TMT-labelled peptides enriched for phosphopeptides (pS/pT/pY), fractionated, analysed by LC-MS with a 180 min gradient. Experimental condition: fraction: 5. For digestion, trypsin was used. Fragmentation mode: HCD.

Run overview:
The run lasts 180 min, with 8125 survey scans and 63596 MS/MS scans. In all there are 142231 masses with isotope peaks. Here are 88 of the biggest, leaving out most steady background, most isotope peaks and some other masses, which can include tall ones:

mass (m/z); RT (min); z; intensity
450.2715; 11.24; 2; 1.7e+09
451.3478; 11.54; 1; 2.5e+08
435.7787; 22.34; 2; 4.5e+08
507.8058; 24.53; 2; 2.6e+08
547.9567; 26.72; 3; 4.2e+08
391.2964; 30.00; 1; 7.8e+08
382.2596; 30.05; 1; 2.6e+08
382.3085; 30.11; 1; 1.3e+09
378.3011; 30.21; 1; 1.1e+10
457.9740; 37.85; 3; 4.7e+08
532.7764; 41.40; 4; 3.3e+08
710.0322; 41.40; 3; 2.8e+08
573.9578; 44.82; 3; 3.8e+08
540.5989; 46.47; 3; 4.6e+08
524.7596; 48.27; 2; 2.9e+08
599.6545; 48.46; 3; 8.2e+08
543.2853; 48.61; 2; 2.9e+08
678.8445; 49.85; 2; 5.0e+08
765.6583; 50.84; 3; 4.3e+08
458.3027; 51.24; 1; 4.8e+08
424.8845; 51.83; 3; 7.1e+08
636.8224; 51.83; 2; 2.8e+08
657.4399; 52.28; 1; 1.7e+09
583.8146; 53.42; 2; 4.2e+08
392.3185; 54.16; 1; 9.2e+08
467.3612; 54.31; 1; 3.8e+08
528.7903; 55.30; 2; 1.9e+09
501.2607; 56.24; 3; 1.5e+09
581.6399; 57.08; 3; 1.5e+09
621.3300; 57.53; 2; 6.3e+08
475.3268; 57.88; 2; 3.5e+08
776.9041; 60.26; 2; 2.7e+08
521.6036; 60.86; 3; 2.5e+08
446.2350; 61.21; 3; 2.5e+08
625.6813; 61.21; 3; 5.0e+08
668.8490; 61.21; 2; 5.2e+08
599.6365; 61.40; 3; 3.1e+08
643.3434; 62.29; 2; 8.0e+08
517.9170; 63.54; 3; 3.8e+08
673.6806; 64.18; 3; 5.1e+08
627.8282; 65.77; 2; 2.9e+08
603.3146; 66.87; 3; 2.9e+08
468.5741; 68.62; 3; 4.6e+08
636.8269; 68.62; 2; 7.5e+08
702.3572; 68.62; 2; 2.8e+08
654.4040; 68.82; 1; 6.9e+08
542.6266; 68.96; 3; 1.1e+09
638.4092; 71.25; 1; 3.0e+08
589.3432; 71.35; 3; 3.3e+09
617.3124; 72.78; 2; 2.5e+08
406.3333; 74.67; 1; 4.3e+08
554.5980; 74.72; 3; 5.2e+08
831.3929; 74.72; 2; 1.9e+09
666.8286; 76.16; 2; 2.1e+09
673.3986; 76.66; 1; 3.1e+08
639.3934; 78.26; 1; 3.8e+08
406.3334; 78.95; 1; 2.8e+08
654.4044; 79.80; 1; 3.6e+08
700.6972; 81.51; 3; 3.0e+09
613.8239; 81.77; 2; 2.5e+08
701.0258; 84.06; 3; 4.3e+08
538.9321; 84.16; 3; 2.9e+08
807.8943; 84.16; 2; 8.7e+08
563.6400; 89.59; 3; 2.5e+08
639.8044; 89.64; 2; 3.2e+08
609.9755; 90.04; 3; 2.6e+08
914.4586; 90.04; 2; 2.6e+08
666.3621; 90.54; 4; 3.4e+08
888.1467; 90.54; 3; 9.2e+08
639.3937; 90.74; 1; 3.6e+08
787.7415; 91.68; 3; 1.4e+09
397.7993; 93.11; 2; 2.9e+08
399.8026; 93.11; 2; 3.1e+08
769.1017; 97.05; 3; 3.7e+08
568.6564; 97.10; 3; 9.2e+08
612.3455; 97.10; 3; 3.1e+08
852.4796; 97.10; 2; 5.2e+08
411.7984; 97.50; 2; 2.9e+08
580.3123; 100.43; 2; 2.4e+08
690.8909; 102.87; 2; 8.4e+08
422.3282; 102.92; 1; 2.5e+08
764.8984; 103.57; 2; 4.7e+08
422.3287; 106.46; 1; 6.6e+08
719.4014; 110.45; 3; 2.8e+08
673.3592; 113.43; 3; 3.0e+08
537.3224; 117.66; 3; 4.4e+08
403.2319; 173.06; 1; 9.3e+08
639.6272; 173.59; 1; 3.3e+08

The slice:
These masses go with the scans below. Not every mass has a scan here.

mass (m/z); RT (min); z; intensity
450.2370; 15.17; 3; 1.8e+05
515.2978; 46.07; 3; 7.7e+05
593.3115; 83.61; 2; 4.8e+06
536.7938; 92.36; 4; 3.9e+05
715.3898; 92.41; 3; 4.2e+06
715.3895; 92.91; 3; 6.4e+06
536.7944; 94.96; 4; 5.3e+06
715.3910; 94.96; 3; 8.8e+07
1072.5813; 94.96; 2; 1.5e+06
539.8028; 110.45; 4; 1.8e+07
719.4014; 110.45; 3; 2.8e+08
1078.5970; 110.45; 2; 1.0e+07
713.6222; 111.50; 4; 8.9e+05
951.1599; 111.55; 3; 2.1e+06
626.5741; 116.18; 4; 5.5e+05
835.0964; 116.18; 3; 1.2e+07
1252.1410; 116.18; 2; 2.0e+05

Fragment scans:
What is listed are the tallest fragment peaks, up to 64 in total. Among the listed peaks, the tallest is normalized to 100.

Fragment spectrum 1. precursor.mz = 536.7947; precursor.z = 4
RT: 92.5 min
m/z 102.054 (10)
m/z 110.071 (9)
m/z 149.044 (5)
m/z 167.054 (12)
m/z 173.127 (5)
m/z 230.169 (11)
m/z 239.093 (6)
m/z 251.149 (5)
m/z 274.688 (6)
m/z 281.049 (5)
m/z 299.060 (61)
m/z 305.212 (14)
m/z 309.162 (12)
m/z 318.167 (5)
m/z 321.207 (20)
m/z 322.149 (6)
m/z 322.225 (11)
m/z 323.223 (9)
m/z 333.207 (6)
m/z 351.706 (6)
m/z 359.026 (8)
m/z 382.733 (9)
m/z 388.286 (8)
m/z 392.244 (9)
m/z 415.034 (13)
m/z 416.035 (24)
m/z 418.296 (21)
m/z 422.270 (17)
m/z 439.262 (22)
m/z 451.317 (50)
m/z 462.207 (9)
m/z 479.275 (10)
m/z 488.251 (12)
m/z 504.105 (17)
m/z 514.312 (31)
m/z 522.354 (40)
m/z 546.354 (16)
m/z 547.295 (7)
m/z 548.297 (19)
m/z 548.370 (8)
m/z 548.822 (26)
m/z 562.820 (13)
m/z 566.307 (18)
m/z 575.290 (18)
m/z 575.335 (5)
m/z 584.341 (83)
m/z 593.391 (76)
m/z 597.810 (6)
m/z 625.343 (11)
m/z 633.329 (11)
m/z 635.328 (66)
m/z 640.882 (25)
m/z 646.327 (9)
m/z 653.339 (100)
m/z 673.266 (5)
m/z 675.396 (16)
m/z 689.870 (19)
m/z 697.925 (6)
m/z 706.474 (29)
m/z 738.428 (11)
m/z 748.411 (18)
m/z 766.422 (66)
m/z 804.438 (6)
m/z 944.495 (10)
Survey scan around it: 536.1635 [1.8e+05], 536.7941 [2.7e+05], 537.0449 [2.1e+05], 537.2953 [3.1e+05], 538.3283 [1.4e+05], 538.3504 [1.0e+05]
Matched peaks:
451.317,y1 +K[TMTpro]
522.354,y2 +A
593.391,y3 +A
706.474,y4 +I
422.270,y5²⁺ +H
514.312,y7²⁺ +PS
597.810,y8²⁺ +S[Phospho]
633.329,y9²⁺ +A
689.870,y10²⁺ +L
392.244,b1 +[TMTpro]-S
479.275,b2 +S
566.307,b3 +S
653.339,b4 +S
766.422,b5 +L
548.822,y8-H3PO4²⁺
584.341,y9-H3PO4²⁺
640.882,y10-H3PO4²⁺
548.297,b3-H2O
635.328,b4-H2O
748.411,b5-H2O
625.343,a4
738.428,a5
251.149,internal HI
322.149,internal PSH
110.071,imm(H)
305.212,intact tag
Best candidate: [TMTpro]-SSSSLLAS[Phospho]PSHIAAK[TMTpro]
Probability: 98%

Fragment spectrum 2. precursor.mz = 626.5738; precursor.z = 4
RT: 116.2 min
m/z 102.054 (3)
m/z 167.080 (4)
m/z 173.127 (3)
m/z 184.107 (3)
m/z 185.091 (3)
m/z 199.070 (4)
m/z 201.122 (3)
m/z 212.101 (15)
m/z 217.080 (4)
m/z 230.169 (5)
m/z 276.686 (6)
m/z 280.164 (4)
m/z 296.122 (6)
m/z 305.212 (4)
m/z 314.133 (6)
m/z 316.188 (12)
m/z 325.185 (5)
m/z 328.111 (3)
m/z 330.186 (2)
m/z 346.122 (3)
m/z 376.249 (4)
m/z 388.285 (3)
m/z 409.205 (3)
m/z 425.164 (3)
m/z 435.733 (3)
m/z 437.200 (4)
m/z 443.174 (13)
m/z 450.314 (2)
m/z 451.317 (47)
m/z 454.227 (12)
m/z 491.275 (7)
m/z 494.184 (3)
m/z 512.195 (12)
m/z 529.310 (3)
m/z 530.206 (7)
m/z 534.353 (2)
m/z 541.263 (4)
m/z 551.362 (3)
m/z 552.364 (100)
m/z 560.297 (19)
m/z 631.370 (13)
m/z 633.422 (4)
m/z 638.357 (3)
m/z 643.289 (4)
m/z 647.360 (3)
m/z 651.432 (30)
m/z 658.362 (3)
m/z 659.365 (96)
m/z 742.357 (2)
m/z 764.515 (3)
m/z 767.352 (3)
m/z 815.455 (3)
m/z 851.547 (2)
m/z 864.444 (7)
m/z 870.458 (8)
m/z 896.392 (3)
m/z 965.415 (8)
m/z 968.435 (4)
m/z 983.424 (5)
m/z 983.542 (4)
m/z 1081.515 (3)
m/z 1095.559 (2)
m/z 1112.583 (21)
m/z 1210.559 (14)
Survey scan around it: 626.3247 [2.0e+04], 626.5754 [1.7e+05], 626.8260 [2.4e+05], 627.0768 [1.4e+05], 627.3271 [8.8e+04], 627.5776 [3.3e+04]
Matched peaks:
451.317,y1 +K[TMTpro]
552.364,y2 +T
276.686,y2²⁺
651.432,y3 +V
764.515,y4 +L
851.547,y5 +S
647.360,y9²⁺
376.249,b1 +[TMTpro]-A
491.275,b2 +D
968.435,b6
1081.515,b7 +L
1210.559,b8 +E
534.353,y2-H2O
633.422,y3-H2O
638.357,y9-H2O²⁺
560.297,b3-H3PO4
659.365,b4-H3PO4
870.458,b6-H3PO4
983.542,b7-H3PO4
1112.583,b8-H3PO4
167.080,internal PS-H2O
173.127,internal SL-CO
184.107,internal PN-CO
185.091,internal PS
199.070,internal SE-H2O
201.122,internal SL
212.101,internal PN
217.080,internal SE
296.122,internal EPS-H2O
314.133,internal EPS
325.185,internal PNL
328.111,internal SEE-H2O
346.122,internal SEE
443.174,internal EPSE
454.227,internal PNLE
530.206,internal PSEES
643.289,internal PSEESL
102.054,imm(E)
305.212,intact tag
Best candidate: [TMTpro]-ADS[Phospho]VPNLEPSEESLVTK[TMTpro]
Probability: 99%

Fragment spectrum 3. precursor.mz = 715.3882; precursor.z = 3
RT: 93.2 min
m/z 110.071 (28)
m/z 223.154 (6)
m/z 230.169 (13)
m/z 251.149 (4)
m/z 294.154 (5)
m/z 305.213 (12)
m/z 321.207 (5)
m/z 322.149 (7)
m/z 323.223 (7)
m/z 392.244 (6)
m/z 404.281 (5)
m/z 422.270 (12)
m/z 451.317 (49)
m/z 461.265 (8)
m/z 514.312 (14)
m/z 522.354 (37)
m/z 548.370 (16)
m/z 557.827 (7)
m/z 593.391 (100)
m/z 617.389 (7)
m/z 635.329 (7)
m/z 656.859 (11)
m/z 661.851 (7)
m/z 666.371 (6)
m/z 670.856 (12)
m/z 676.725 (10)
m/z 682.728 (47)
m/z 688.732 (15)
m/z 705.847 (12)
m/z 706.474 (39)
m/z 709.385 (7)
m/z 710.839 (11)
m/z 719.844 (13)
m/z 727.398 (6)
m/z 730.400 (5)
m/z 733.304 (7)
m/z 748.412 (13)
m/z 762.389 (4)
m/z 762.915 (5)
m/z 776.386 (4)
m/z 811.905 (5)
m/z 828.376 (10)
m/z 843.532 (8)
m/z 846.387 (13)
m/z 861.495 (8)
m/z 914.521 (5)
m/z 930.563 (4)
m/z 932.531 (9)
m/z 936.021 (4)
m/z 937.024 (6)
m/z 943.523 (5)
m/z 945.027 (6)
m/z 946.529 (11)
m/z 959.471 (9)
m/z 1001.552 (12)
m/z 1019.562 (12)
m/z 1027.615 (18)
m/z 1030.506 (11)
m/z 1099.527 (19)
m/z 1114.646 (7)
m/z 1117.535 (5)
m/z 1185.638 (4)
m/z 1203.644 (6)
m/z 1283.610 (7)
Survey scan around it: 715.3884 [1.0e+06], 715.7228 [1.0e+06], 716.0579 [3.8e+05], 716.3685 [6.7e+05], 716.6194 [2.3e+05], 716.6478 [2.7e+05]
The same neutral mass as scan 1, in a different charge state. A modification may sit on another residue here, which would move the fragments between the two sites. The peaks in common include that scan's b1, y1, y2, y3, y4, y5²⁺ and y7²⁺.
Matched peaks:
451.317,y1 +K[TMTpro]
522.354,y2 +A
593.391,y3 +A
706.474,y4 +I
843.532,y5 +H
422.270,y5²⁺
930.563,y6 +S
1027.615,y7 +P
514.312,y7²⁺
1114.646,y8 +S
557.827,y8²⁺
392.244,b1 +[TMTpro]-S
733.304,b4 +S[Phospho]SS
846.387,b5 +L
959.471,b6 +L
1030.506,b7 +A
1117.535,b8 +S
719.844,b11²⁺ +PSH
776.386,b12²⁺ +I
811.905,b13²⁺ +A
461.265,b2-H3PO4
635.329,b4-H3PO4
748.412,b5-H3PO4
828.376,b5-H2O
861.495,b6-H3PO4
932.531,b7-H3PO4
1019.562,b8-H3PO4
1099.527,b8-H2O
1203.644,b10-H3PO4
1283.610,b10-H2O
670.856,b11-H3PO4²⁺
710.839,b11-H2O²⁺
727.398,b12-H3PO4²⁺
762.915,b13-H3PO4²⁺
682.728,precursor-H3PO4³⁺
709.385,precursor-H2O³⁺
223.154,internal HI-CO
251.149,internal HI
322.149,internal PSH
110.071,imm(H)
305.213,intact tag
Best candidate: [TMTpro]-SS[Phospho]SSLLASPSHIAAK[TMTpro]
Probability: 60%
Other contenders: [TMTpro]-SSS[Phospho]SLLASPSHIAAK[TMTpro] (25%); [TMTpro]-S[Phospho]SSSLLASPSHIAAK[TMTpro] (5%)
Same sequence; the site is what is uncertain.

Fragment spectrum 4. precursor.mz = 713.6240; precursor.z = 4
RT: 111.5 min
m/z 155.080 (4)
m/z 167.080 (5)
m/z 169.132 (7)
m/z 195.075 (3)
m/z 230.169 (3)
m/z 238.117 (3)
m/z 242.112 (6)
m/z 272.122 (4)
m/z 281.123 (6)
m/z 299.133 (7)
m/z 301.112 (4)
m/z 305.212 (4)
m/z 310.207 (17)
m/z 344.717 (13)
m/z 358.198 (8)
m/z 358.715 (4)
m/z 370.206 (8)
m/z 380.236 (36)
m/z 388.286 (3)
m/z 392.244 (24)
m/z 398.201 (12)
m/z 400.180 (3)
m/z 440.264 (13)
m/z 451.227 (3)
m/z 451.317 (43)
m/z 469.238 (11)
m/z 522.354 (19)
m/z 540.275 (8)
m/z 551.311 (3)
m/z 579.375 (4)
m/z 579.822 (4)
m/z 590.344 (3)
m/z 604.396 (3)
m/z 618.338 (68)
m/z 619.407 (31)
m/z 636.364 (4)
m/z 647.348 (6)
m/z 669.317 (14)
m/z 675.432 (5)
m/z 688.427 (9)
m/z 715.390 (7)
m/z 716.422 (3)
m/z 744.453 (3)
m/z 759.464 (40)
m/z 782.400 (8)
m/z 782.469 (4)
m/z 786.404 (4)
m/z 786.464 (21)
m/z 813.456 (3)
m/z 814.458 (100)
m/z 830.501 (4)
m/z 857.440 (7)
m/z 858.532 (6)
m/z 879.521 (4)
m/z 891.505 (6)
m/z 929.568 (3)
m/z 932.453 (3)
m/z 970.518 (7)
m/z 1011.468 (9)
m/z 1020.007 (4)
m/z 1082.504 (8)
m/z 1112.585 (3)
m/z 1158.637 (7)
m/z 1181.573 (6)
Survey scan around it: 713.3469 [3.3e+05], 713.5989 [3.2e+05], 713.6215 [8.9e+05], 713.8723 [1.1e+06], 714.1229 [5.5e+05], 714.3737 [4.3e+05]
Matched peaks:
451.317,y1 +K[TMTpro]
522.354,y2 +A
619.407,y3 +P
310.207,y3²⁺
786.404,y4 +S[Phospho]
857.440,y5 +A
392.244,b1 +[TMTpro]-S
618.338,b3 +PE
715.390,b4 +P
814.458,b5 +V
1112.585,b9
688.427,y4-H3PO4
344.717,y4-H3PO4²⁺
759.464,y5-H3PO4
380.236,y5-H3PO4²⁺
858.532,y6-H3PO4
929.568,y7-H3PO4
1181.573,y9-H2O
551.311,y9-H3PO4²⁺
1158.637,y10-H3PO4
579.822,y10-H3PO4²⁺
636.364,y11-H3PO4²⁺
970.518,y19-H3PO4²⁺
590.344,a3
786.464,a5
155.080,internal PG
242.112,internal PGS
272.122,internal AAE
299.133,internal PGSG
301.112,internal GGDA
398.201,internal PGSGV
469.238,internal PGSGVA
305.212,intact tag
Best candidate: [TMTpro]-SPEPVPGSGVAAEIGGDAVAS[Phospho]PAK[TMTpro]
Probability: 99%

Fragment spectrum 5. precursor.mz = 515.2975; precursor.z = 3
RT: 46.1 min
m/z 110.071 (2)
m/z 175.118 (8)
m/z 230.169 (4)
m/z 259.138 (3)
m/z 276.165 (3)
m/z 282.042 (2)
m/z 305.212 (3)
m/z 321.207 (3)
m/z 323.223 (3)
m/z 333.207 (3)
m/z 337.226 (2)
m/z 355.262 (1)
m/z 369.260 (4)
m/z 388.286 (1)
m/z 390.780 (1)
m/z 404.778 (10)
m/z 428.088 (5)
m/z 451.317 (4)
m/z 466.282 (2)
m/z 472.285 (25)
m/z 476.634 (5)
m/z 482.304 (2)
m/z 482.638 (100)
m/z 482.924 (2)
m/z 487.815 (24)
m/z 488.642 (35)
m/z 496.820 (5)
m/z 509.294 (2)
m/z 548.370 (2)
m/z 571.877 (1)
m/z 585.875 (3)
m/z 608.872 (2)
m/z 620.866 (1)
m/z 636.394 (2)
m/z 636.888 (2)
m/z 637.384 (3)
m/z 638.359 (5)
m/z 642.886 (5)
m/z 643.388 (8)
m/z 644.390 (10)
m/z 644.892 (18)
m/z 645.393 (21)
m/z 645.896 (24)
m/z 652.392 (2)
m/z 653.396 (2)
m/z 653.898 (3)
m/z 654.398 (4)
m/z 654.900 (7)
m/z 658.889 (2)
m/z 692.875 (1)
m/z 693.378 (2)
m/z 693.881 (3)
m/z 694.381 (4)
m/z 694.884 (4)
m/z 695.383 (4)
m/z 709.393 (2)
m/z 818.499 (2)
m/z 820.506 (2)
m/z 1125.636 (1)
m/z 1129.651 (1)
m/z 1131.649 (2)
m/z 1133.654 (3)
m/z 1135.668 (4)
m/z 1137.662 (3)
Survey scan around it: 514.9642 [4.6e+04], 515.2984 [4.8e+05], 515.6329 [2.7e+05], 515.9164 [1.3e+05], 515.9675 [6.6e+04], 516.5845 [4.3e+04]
Matched peaks:
175.118,y1 +R
276.165,y2 +T
472.285,y4 +PV
369.260,b1²⁺ +[TMTpro]-K[TMTpro]
404.778,b2²⁺ +A
259.138,y2-NH3
638.359,y6-H3PO4
709.393,y7-H3PO4
487.815,b4-H3PO4²⁺
585.875,b6-H3PO4²⁺
636.394,b7-H3PO4²⁺
482.638,precursor-H3PO4³⁺
509.294,precursor-H2O³⁺
305.212,intact tag
Best candidate: [TMTpro]-K[TMTpro]APS[Phospho]PVTR
Probability: 99%

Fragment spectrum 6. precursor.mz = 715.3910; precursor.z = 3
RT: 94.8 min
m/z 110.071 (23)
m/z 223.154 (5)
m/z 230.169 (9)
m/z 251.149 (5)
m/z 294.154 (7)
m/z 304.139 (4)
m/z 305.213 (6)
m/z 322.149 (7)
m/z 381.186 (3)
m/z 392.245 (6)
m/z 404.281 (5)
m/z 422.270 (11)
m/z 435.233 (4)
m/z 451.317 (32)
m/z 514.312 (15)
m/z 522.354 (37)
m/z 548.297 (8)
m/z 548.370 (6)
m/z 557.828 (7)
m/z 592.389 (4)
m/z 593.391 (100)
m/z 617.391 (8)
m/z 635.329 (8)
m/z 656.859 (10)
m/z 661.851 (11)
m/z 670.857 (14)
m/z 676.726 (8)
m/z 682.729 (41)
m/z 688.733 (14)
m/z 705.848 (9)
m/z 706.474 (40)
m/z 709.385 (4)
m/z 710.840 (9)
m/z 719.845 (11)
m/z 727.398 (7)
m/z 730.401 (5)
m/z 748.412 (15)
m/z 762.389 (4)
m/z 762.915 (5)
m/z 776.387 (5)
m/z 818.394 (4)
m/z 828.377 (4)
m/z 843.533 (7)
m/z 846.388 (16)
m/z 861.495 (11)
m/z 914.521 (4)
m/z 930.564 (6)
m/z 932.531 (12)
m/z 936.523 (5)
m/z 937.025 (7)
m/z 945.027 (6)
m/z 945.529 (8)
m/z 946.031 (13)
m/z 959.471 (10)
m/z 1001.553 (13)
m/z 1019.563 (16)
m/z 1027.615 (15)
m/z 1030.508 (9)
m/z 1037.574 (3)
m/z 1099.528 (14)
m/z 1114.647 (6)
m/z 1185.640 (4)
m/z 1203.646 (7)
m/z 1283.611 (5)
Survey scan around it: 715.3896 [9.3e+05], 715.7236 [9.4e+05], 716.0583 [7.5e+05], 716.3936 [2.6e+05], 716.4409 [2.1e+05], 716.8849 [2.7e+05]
Same neutral mass as scan 1, at another charge, but 2 min later. A modification may sit on another residue here, which would move the fragments between the two sites. The peaks in common include scan 1's b1, y1, y2, y3, y4, y5²⁺ and y7²⁺.
Matched peaks:
451.317,y1 +K[TMTpro]
522.354,y2 +A
593.391,y3 +A
706.474,y4 +I
843.533,y5 +H
422.270,y5²⁺
930.564,y6 +S
1027.615,y7 +P
514.312,y7²⁺
1114.647,y8 +S
557.828,y8²⁺
392.245,b1 +[TMTpro]-S
846.388,b5
959.471,b6 +L
1030.508,b7 +A
719.845,b11²⁺
776.387,b12²⁺ +I
548.297,b3-H3PO4
635.329,b4-H3PO4
748.412,b5-H3PO4
828.377,b5-H2O
861.495,b6-H3PO4
932.531,b7-H3PO4
1019.563,b8-H3PO4
1099.528,b8-H2O
1203.646,b10-H3PO4
1283.611,b10-H2O
670.857,b11-H3PO4²⁺
710.840,b11-H2O²⁺
727.398,b12-H3PO4²⁺
762.915,b13-H3PO4²⁺
818.394,a5
682.729,precursor-H3PO4³⁺
709.385,precursor-H2O³⁺
223.154,internal HI-CO
251.149,internal HI
304.139,internal PSH-H2O
322.149,internal PSH
435.233,internal PSHI
110.071,imm(H)
305.213,intact tag
Best candidate: [TMTpro]-SSS[Phospho]SLLASPSHIAAK[TMTpro]
Probability: 55%
Other contenders: [TMTpro]-SS[Phospho]SSLLASPSHIAAK[TMTpro] (30%); [TMTpro]-SSSS[Phospho]LLASPSHIAAK[TMTpro] (10%)
Same sequence; the site is what is uncertain.

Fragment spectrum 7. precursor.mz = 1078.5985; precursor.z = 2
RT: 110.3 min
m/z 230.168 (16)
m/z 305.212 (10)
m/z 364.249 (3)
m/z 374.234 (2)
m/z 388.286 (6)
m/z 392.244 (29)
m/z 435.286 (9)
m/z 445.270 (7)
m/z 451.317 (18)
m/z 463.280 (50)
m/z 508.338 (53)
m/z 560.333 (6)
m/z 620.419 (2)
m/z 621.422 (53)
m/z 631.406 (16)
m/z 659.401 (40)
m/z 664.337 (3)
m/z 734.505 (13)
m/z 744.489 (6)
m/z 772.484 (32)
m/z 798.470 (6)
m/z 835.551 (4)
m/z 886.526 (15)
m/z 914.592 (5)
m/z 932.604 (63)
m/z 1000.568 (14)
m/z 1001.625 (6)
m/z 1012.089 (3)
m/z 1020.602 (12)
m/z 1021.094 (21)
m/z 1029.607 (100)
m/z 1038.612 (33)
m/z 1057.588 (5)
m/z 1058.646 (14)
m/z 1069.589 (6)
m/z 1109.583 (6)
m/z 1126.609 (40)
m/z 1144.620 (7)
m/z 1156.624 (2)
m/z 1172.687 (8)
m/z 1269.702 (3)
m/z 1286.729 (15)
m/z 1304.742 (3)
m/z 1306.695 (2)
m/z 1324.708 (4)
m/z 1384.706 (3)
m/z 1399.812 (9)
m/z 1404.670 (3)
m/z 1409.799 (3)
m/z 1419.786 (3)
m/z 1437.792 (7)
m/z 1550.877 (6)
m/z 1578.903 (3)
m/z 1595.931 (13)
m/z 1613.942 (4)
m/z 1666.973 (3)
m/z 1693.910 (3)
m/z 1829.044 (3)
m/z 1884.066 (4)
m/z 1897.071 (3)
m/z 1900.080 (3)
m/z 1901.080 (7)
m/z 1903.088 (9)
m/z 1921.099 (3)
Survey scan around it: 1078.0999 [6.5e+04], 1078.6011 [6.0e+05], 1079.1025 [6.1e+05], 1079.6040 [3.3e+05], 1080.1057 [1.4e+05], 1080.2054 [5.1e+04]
Matched peaks:
451.317,y1 +K[TMTpro]
508.338,y2 +G
621.422,y3 +L
734.505,y4 +I
835.551,y5 +T
932.604,y6 +P
1156.624,y8 +GS[Phospho]
1384.706,y10 +NN
1693.910,y13 +PVI
392.244,b1 +[TMTpro]-S
463.280,b2 +A
560.333,b3 +P
659.401,b4 +V
772.484,b5 +I
886.526,b6 +N
1000.568,b7 +N
1057.588,b8 +G
914.592,y6-H2O
1001.625,y7-H3PO4
1058.646,y8-H3PO4
1172.687,y9-H3PO4
1286.729,y10-H3PO4
1399.812,y11-H3PO4
1595.931,y13-H3PO4
798.470,y13-H3PO4²⁺
1666.973,y14-H3PO4
445.270,b2-H2O
1126.609,b9-H3PO4
1324.708,b11-H3PO4
1404.670,b11-H2O
1437.792,b12-H3PO4
1550.877,b13-H3PO4
364.249,a1
435.286,a2
631.406,a4
744.489,a5
1029.607,precursor-H3PO4²⁺
1069.589,precursor-H2O²⁺
305.212,intact tag
Best candidate: [TMTpro]-SAPVINNGS[Phospho]PTILGK[TMTpro]
Probability: 99%

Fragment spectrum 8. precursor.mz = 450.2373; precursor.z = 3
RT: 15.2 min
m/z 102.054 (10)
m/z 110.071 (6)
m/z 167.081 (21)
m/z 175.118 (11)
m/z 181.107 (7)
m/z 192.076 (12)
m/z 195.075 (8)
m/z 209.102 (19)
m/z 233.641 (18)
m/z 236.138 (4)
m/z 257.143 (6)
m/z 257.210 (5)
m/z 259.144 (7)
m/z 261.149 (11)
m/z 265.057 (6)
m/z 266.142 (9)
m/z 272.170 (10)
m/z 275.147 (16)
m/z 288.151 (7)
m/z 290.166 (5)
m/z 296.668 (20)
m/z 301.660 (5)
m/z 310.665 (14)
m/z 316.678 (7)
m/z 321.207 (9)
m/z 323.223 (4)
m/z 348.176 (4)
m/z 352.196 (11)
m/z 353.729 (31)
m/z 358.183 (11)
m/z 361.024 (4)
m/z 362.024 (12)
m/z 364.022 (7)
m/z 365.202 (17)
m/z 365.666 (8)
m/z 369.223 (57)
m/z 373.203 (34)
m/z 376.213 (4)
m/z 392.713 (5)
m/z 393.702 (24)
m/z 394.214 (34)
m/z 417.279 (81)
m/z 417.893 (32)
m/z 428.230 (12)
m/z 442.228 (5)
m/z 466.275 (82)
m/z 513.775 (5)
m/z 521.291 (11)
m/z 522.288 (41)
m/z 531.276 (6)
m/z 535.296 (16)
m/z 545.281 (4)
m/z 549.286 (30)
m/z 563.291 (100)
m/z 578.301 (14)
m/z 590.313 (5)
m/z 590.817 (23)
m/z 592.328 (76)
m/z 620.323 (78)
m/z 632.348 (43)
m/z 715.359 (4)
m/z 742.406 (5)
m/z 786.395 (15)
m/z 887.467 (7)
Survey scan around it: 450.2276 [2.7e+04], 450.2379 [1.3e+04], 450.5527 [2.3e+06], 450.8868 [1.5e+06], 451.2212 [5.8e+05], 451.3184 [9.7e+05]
Matched peaks:
175.118,y1 +R
272.170,y2 +P
369.223,y3 +P
466.275,y4 +P
233.641,y4²⁺
365.666,y6²⁺ +S[Phospho]P
352.196,y3-NH3
632.348,y6-H3PO4
316.678,y6-H3PO4²⁺
Best candidate: [TMTpro]-ASRS[Phospho]PPPPR
Probability: 35%
Other contenders: [TMTpro]-AT[Phospho]SPAAPPPR (20%); [TMTpro]-ASRPS[Phospho]PPPR (5%)

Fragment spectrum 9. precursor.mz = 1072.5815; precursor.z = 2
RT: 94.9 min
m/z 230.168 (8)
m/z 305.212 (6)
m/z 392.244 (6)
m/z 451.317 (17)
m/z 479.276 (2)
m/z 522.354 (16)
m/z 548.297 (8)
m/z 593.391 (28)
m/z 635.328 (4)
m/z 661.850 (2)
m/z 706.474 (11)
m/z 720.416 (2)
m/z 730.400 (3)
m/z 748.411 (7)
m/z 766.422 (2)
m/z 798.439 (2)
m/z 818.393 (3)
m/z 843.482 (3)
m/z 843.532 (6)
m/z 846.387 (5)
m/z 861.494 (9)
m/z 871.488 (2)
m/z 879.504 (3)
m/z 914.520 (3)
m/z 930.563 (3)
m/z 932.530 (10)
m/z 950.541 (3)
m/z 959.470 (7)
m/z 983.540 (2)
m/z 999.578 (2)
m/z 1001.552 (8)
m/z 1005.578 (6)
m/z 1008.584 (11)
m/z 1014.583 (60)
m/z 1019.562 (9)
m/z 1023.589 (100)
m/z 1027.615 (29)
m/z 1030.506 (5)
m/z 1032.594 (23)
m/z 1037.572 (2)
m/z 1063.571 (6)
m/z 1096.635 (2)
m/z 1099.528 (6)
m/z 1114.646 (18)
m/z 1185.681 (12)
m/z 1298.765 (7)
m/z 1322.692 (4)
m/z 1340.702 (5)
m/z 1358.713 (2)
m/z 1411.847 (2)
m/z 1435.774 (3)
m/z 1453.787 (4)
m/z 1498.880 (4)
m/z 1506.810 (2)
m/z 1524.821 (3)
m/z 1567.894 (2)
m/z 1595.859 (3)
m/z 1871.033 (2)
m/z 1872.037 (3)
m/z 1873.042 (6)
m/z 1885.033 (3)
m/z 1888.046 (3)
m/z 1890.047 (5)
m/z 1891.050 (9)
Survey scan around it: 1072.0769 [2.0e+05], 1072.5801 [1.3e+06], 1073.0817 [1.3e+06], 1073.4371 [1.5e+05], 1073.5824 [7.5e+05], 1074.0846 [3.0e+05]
Same neutral mass as scan 1, in a different charge state, but 2 min later. A modification may sit on another residue here, which would move the fragments between the two sites. Recurring here: scan 1's b1, b2, y1, y2, y3 and y4.
Matched peaks:
451.317,y1 +K[TMTpro]
522.354,y2 +A
593.391,y3 +A
706.474,y4 +I
843.532,y5 +H
930.563,y6 +S
1027.615,y7 +P
1114.646,y8 +S
1185.681,y9 +A
1298.765,y10 +L
1411.847,y11 +L
1498.880,y12 +S
392.244,b1 +[TMTpro]-S
479.276,b2 +S
846.387,b5 +S[Phospho]SL
959.470,b6 +L
1030.506,b7 +A
1096.635,y8-H2O
1567.894,y13-H3PO4
548.297,b3-H3PO4
635.328,b4-H3PO4
748.411,b5-H3PO4
861.494,b6-H3PO4
932.530,b7-H3PO4
1019.562,b8-H3PO4
1099.528,b8-H2O
1340.702,b11-H3PO4
1453.787,b12-H3PO4
1524.821,b13-H3PO4
1595.859,b14-H3PO4
798.439,b14-H3PO4²⁺
818.393,a5
1023.589,precursor-H3PO4²⁺
1063.571,precursor-H2O²⁺
305.212,intact tag
Best candidate: [TMTpro]-SSS[Phospho]SLLASPSHIAAK[TMTpro]
Probability: 95%

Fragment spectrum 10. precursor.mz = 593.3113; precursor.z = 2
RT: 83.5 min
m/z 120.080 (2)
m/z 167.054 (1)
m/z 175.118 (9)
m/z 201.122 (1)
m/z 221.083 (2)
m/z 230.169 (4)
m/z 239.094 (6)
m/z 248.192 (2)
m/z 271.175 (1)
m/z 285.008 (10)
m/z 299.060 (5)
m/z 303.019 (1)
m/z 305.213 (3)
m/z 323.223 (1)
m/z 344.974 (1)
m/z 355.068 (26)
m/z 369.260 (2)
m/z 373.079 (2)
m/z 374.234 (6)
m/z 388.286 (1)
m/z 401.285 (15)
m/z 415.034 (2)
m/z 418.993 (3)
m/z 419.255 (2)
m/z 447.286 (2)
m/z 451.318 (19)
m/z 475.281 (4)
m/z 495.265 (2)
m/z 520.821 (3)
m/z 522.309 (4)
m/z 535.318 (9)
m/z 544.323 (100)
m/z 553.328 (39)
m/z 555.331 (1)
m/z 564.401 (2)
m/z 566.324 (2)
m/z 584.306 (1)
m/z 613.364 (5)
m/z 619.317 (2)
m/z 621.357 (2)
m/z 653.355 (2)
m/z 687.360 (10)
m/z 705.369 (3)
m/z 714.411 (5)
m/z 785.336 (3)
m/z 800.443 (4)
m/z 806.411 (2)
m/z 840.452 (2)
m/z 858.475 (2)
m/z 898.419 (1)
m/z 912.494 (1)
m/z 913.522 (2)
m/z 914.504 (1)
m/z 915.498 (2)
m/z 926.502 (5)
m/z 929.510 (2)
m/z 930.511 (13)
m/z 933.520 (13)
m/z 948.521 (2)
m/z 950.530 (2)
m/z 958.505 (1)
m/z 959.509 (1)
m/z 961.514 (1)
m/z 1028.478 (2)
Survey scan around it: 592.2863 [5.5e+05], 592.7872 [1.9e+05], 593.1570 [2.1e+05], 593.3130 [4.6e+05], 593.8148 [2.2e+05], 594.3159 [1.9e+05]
Matched peaks:
175.118,y1 +R
401.285,y3 +LL
613.364,y5 +PD
714.411,y6 +T
785.336,b4
898.419,b5 +L
271.175,y2-NH3
475.281,b2-H3PO4
687.360,b4-H3PO4
800.443,b5-H3PO4
913.522,b6-H3PO4
544.323,precursor-H3PO4²⁺
584.306,precursor-H2O²⁺
305.213,intact tag
Best candidate: [TMTpro]-S[Phospho]TPDLLR
Probability: 98%

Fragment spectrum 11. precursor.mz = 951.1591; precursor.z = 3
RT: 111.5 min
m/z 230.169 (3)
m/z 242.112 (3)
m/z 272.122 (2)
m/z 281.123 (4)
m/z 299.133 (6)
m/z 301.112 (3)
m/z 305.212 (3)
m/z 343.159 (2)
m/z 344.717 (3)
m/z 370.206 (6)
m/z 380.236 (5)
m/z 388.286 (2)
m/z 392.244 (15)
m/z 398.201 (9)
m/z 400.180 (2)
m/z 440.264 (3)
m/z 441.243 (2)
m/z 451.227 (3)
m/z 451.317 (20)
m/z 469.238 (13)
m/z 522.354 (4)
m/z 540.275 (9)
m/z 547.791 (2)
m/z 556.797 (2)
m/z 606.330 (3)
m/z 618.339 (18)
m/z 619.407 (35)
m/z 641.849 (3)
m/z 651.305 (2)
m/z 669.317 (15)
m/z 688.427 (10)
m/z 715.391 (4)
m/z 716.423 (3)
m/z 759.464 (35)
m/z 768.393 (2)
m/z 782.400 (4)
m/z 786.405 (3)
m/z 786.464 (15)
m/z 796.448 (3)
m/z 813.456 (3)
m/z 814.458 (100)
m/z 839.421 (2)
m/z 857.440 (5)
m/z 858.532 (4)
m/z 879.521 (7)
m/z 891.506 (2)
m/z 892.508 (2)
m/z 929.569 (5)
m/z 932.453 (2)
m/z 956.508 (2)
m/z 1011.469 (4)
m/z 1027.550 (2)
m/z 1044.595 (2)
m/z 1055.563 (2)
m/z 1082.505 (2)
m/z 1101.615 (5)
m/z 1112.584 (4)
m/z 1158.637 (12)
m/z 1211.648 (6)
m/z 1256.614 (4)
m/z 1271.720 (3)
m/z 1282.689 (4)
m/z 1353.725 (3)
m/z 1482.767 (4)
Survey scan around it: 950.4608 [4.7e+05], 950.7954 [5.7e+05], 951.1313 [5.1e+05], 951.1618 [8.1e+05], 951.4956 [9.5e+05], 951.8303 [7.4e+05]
The same neutral mass as scan 4, in a different charge state and at about the same time. Recurring here: scan 4's b4, b5, b9, y1, y2, y3, y4 and y5.
Matched peaks:
451.317,y1 +K[TMTpro]
522.354,y2 +A
619.407,y3 +P
786.405,y4 +S[Phospho]
857.440,y5 +A
956.508,y6 +V
1027.550,y7 +A
1256.614,y10 +GGD
392.244,b1 +[TMTpro]-S
618.339,b3 +PE
715.391,b4 +P
814.458,b5 +V
1055.563,b8 +PGS
1112.584,b9 +G
1211.648,b10 +V
1282.689,b11 +A
1353.725,b12 +A
1482.767,b13 +E
688.427,y4-H3PO4
768.393,y4-H2O
344.717,y4-H3PO4²⁺
759.464,y5-H3PO4
380.236,y5-H3PO4²⁺
858.532,y6-H3PO4
929.569,y7-H3PO4
1044.595,y8-H3PO4
1101.615,y9-H3PO4
1158.637,y10-H3PO4
1271.720,y11-H3PO4
796.448,b5-H2O
786.464,a5
242.112,internal PGS
272.122,internal AAE
299.133,internal PGSG
301.112,internal GGDA
343.159,internal IGGD
398.201,internal PGSGV
469.238,internal PGSGVA
305.212,intact tag
Best candidate: [TMTpro]-SPEPVPGSGVAAEIGGDAVAS[Phospho]PAK[TMTpro]
Probability: 99%

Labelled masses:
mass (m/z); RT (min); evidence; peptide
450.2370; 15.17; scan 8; [TMTpro]-ASRS[Phospho]PPPPR (only a guess)
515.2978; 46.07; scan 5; [TMTpro]-K[TMTpro]APS[Phospho]PVTR
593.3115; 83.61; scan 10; [TMTpro]-S[Phospho]TPDLLR
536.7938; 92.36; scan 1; [TMTpro]-SSSSLLAS[Phospho]PSHIAAK[TMTpro]
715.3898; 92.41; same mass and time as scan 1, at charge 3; [TMTpro]-SSSSLLAS[Phospho]PSHIAAK[TMTpro]
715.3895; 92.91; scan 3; [TMTpro]-SS[Phospho]SSLLASPSHIAAK[TMTpro] (site uncertain)
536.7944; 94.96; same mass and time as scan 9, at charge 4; [TMTpro]-SSS[Phospho]SLLASPSHIAAK[TMTpro]
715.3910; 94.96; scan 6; [TMTpro]-SSS[Phospho]SLLASPSHIAAK[TMTpro] (site uncertain)
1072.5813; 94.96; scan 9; [TMTpro]-SSS[Phospho]SLLASPSHIAAK[TMTpro]
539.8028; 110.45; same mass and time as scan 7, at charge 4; [TMTpro]-SAPVINNGS[Phospho]PTILGK[TMTpro]
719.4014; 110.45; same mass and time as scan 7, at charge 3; [TMTpro]-SAPVINNGS[Phospho]PTILGK[TMTpro]
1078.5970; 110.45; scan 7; [TMTpro]-SAPVINNGS[Phospho]PTILGK[TMTpro]
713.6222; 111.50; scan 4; [TMTpro]-SPEPVPGSGVAAEIGGDAVAS[Phospho]PAK[TMTpro]
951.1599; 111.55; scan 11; [TMTpro]-SPEPVPGSGVAAEIGGDAVAS[Phospho]PAK[TMTpro]
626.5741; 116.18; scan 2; [TMTpro]-ADS[Phospho]VPNLEPSEESLVTK[TMTpro]
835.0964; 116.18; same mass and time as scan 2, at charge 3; [TMTpro]-ADS[Phospho]VPNLEPSEESLVTK[TMTpro]
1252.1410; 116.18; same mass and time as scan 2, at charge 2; [TMTpro]-ADS[Phospho]VPNLEPSEESLVTK[TMTpro]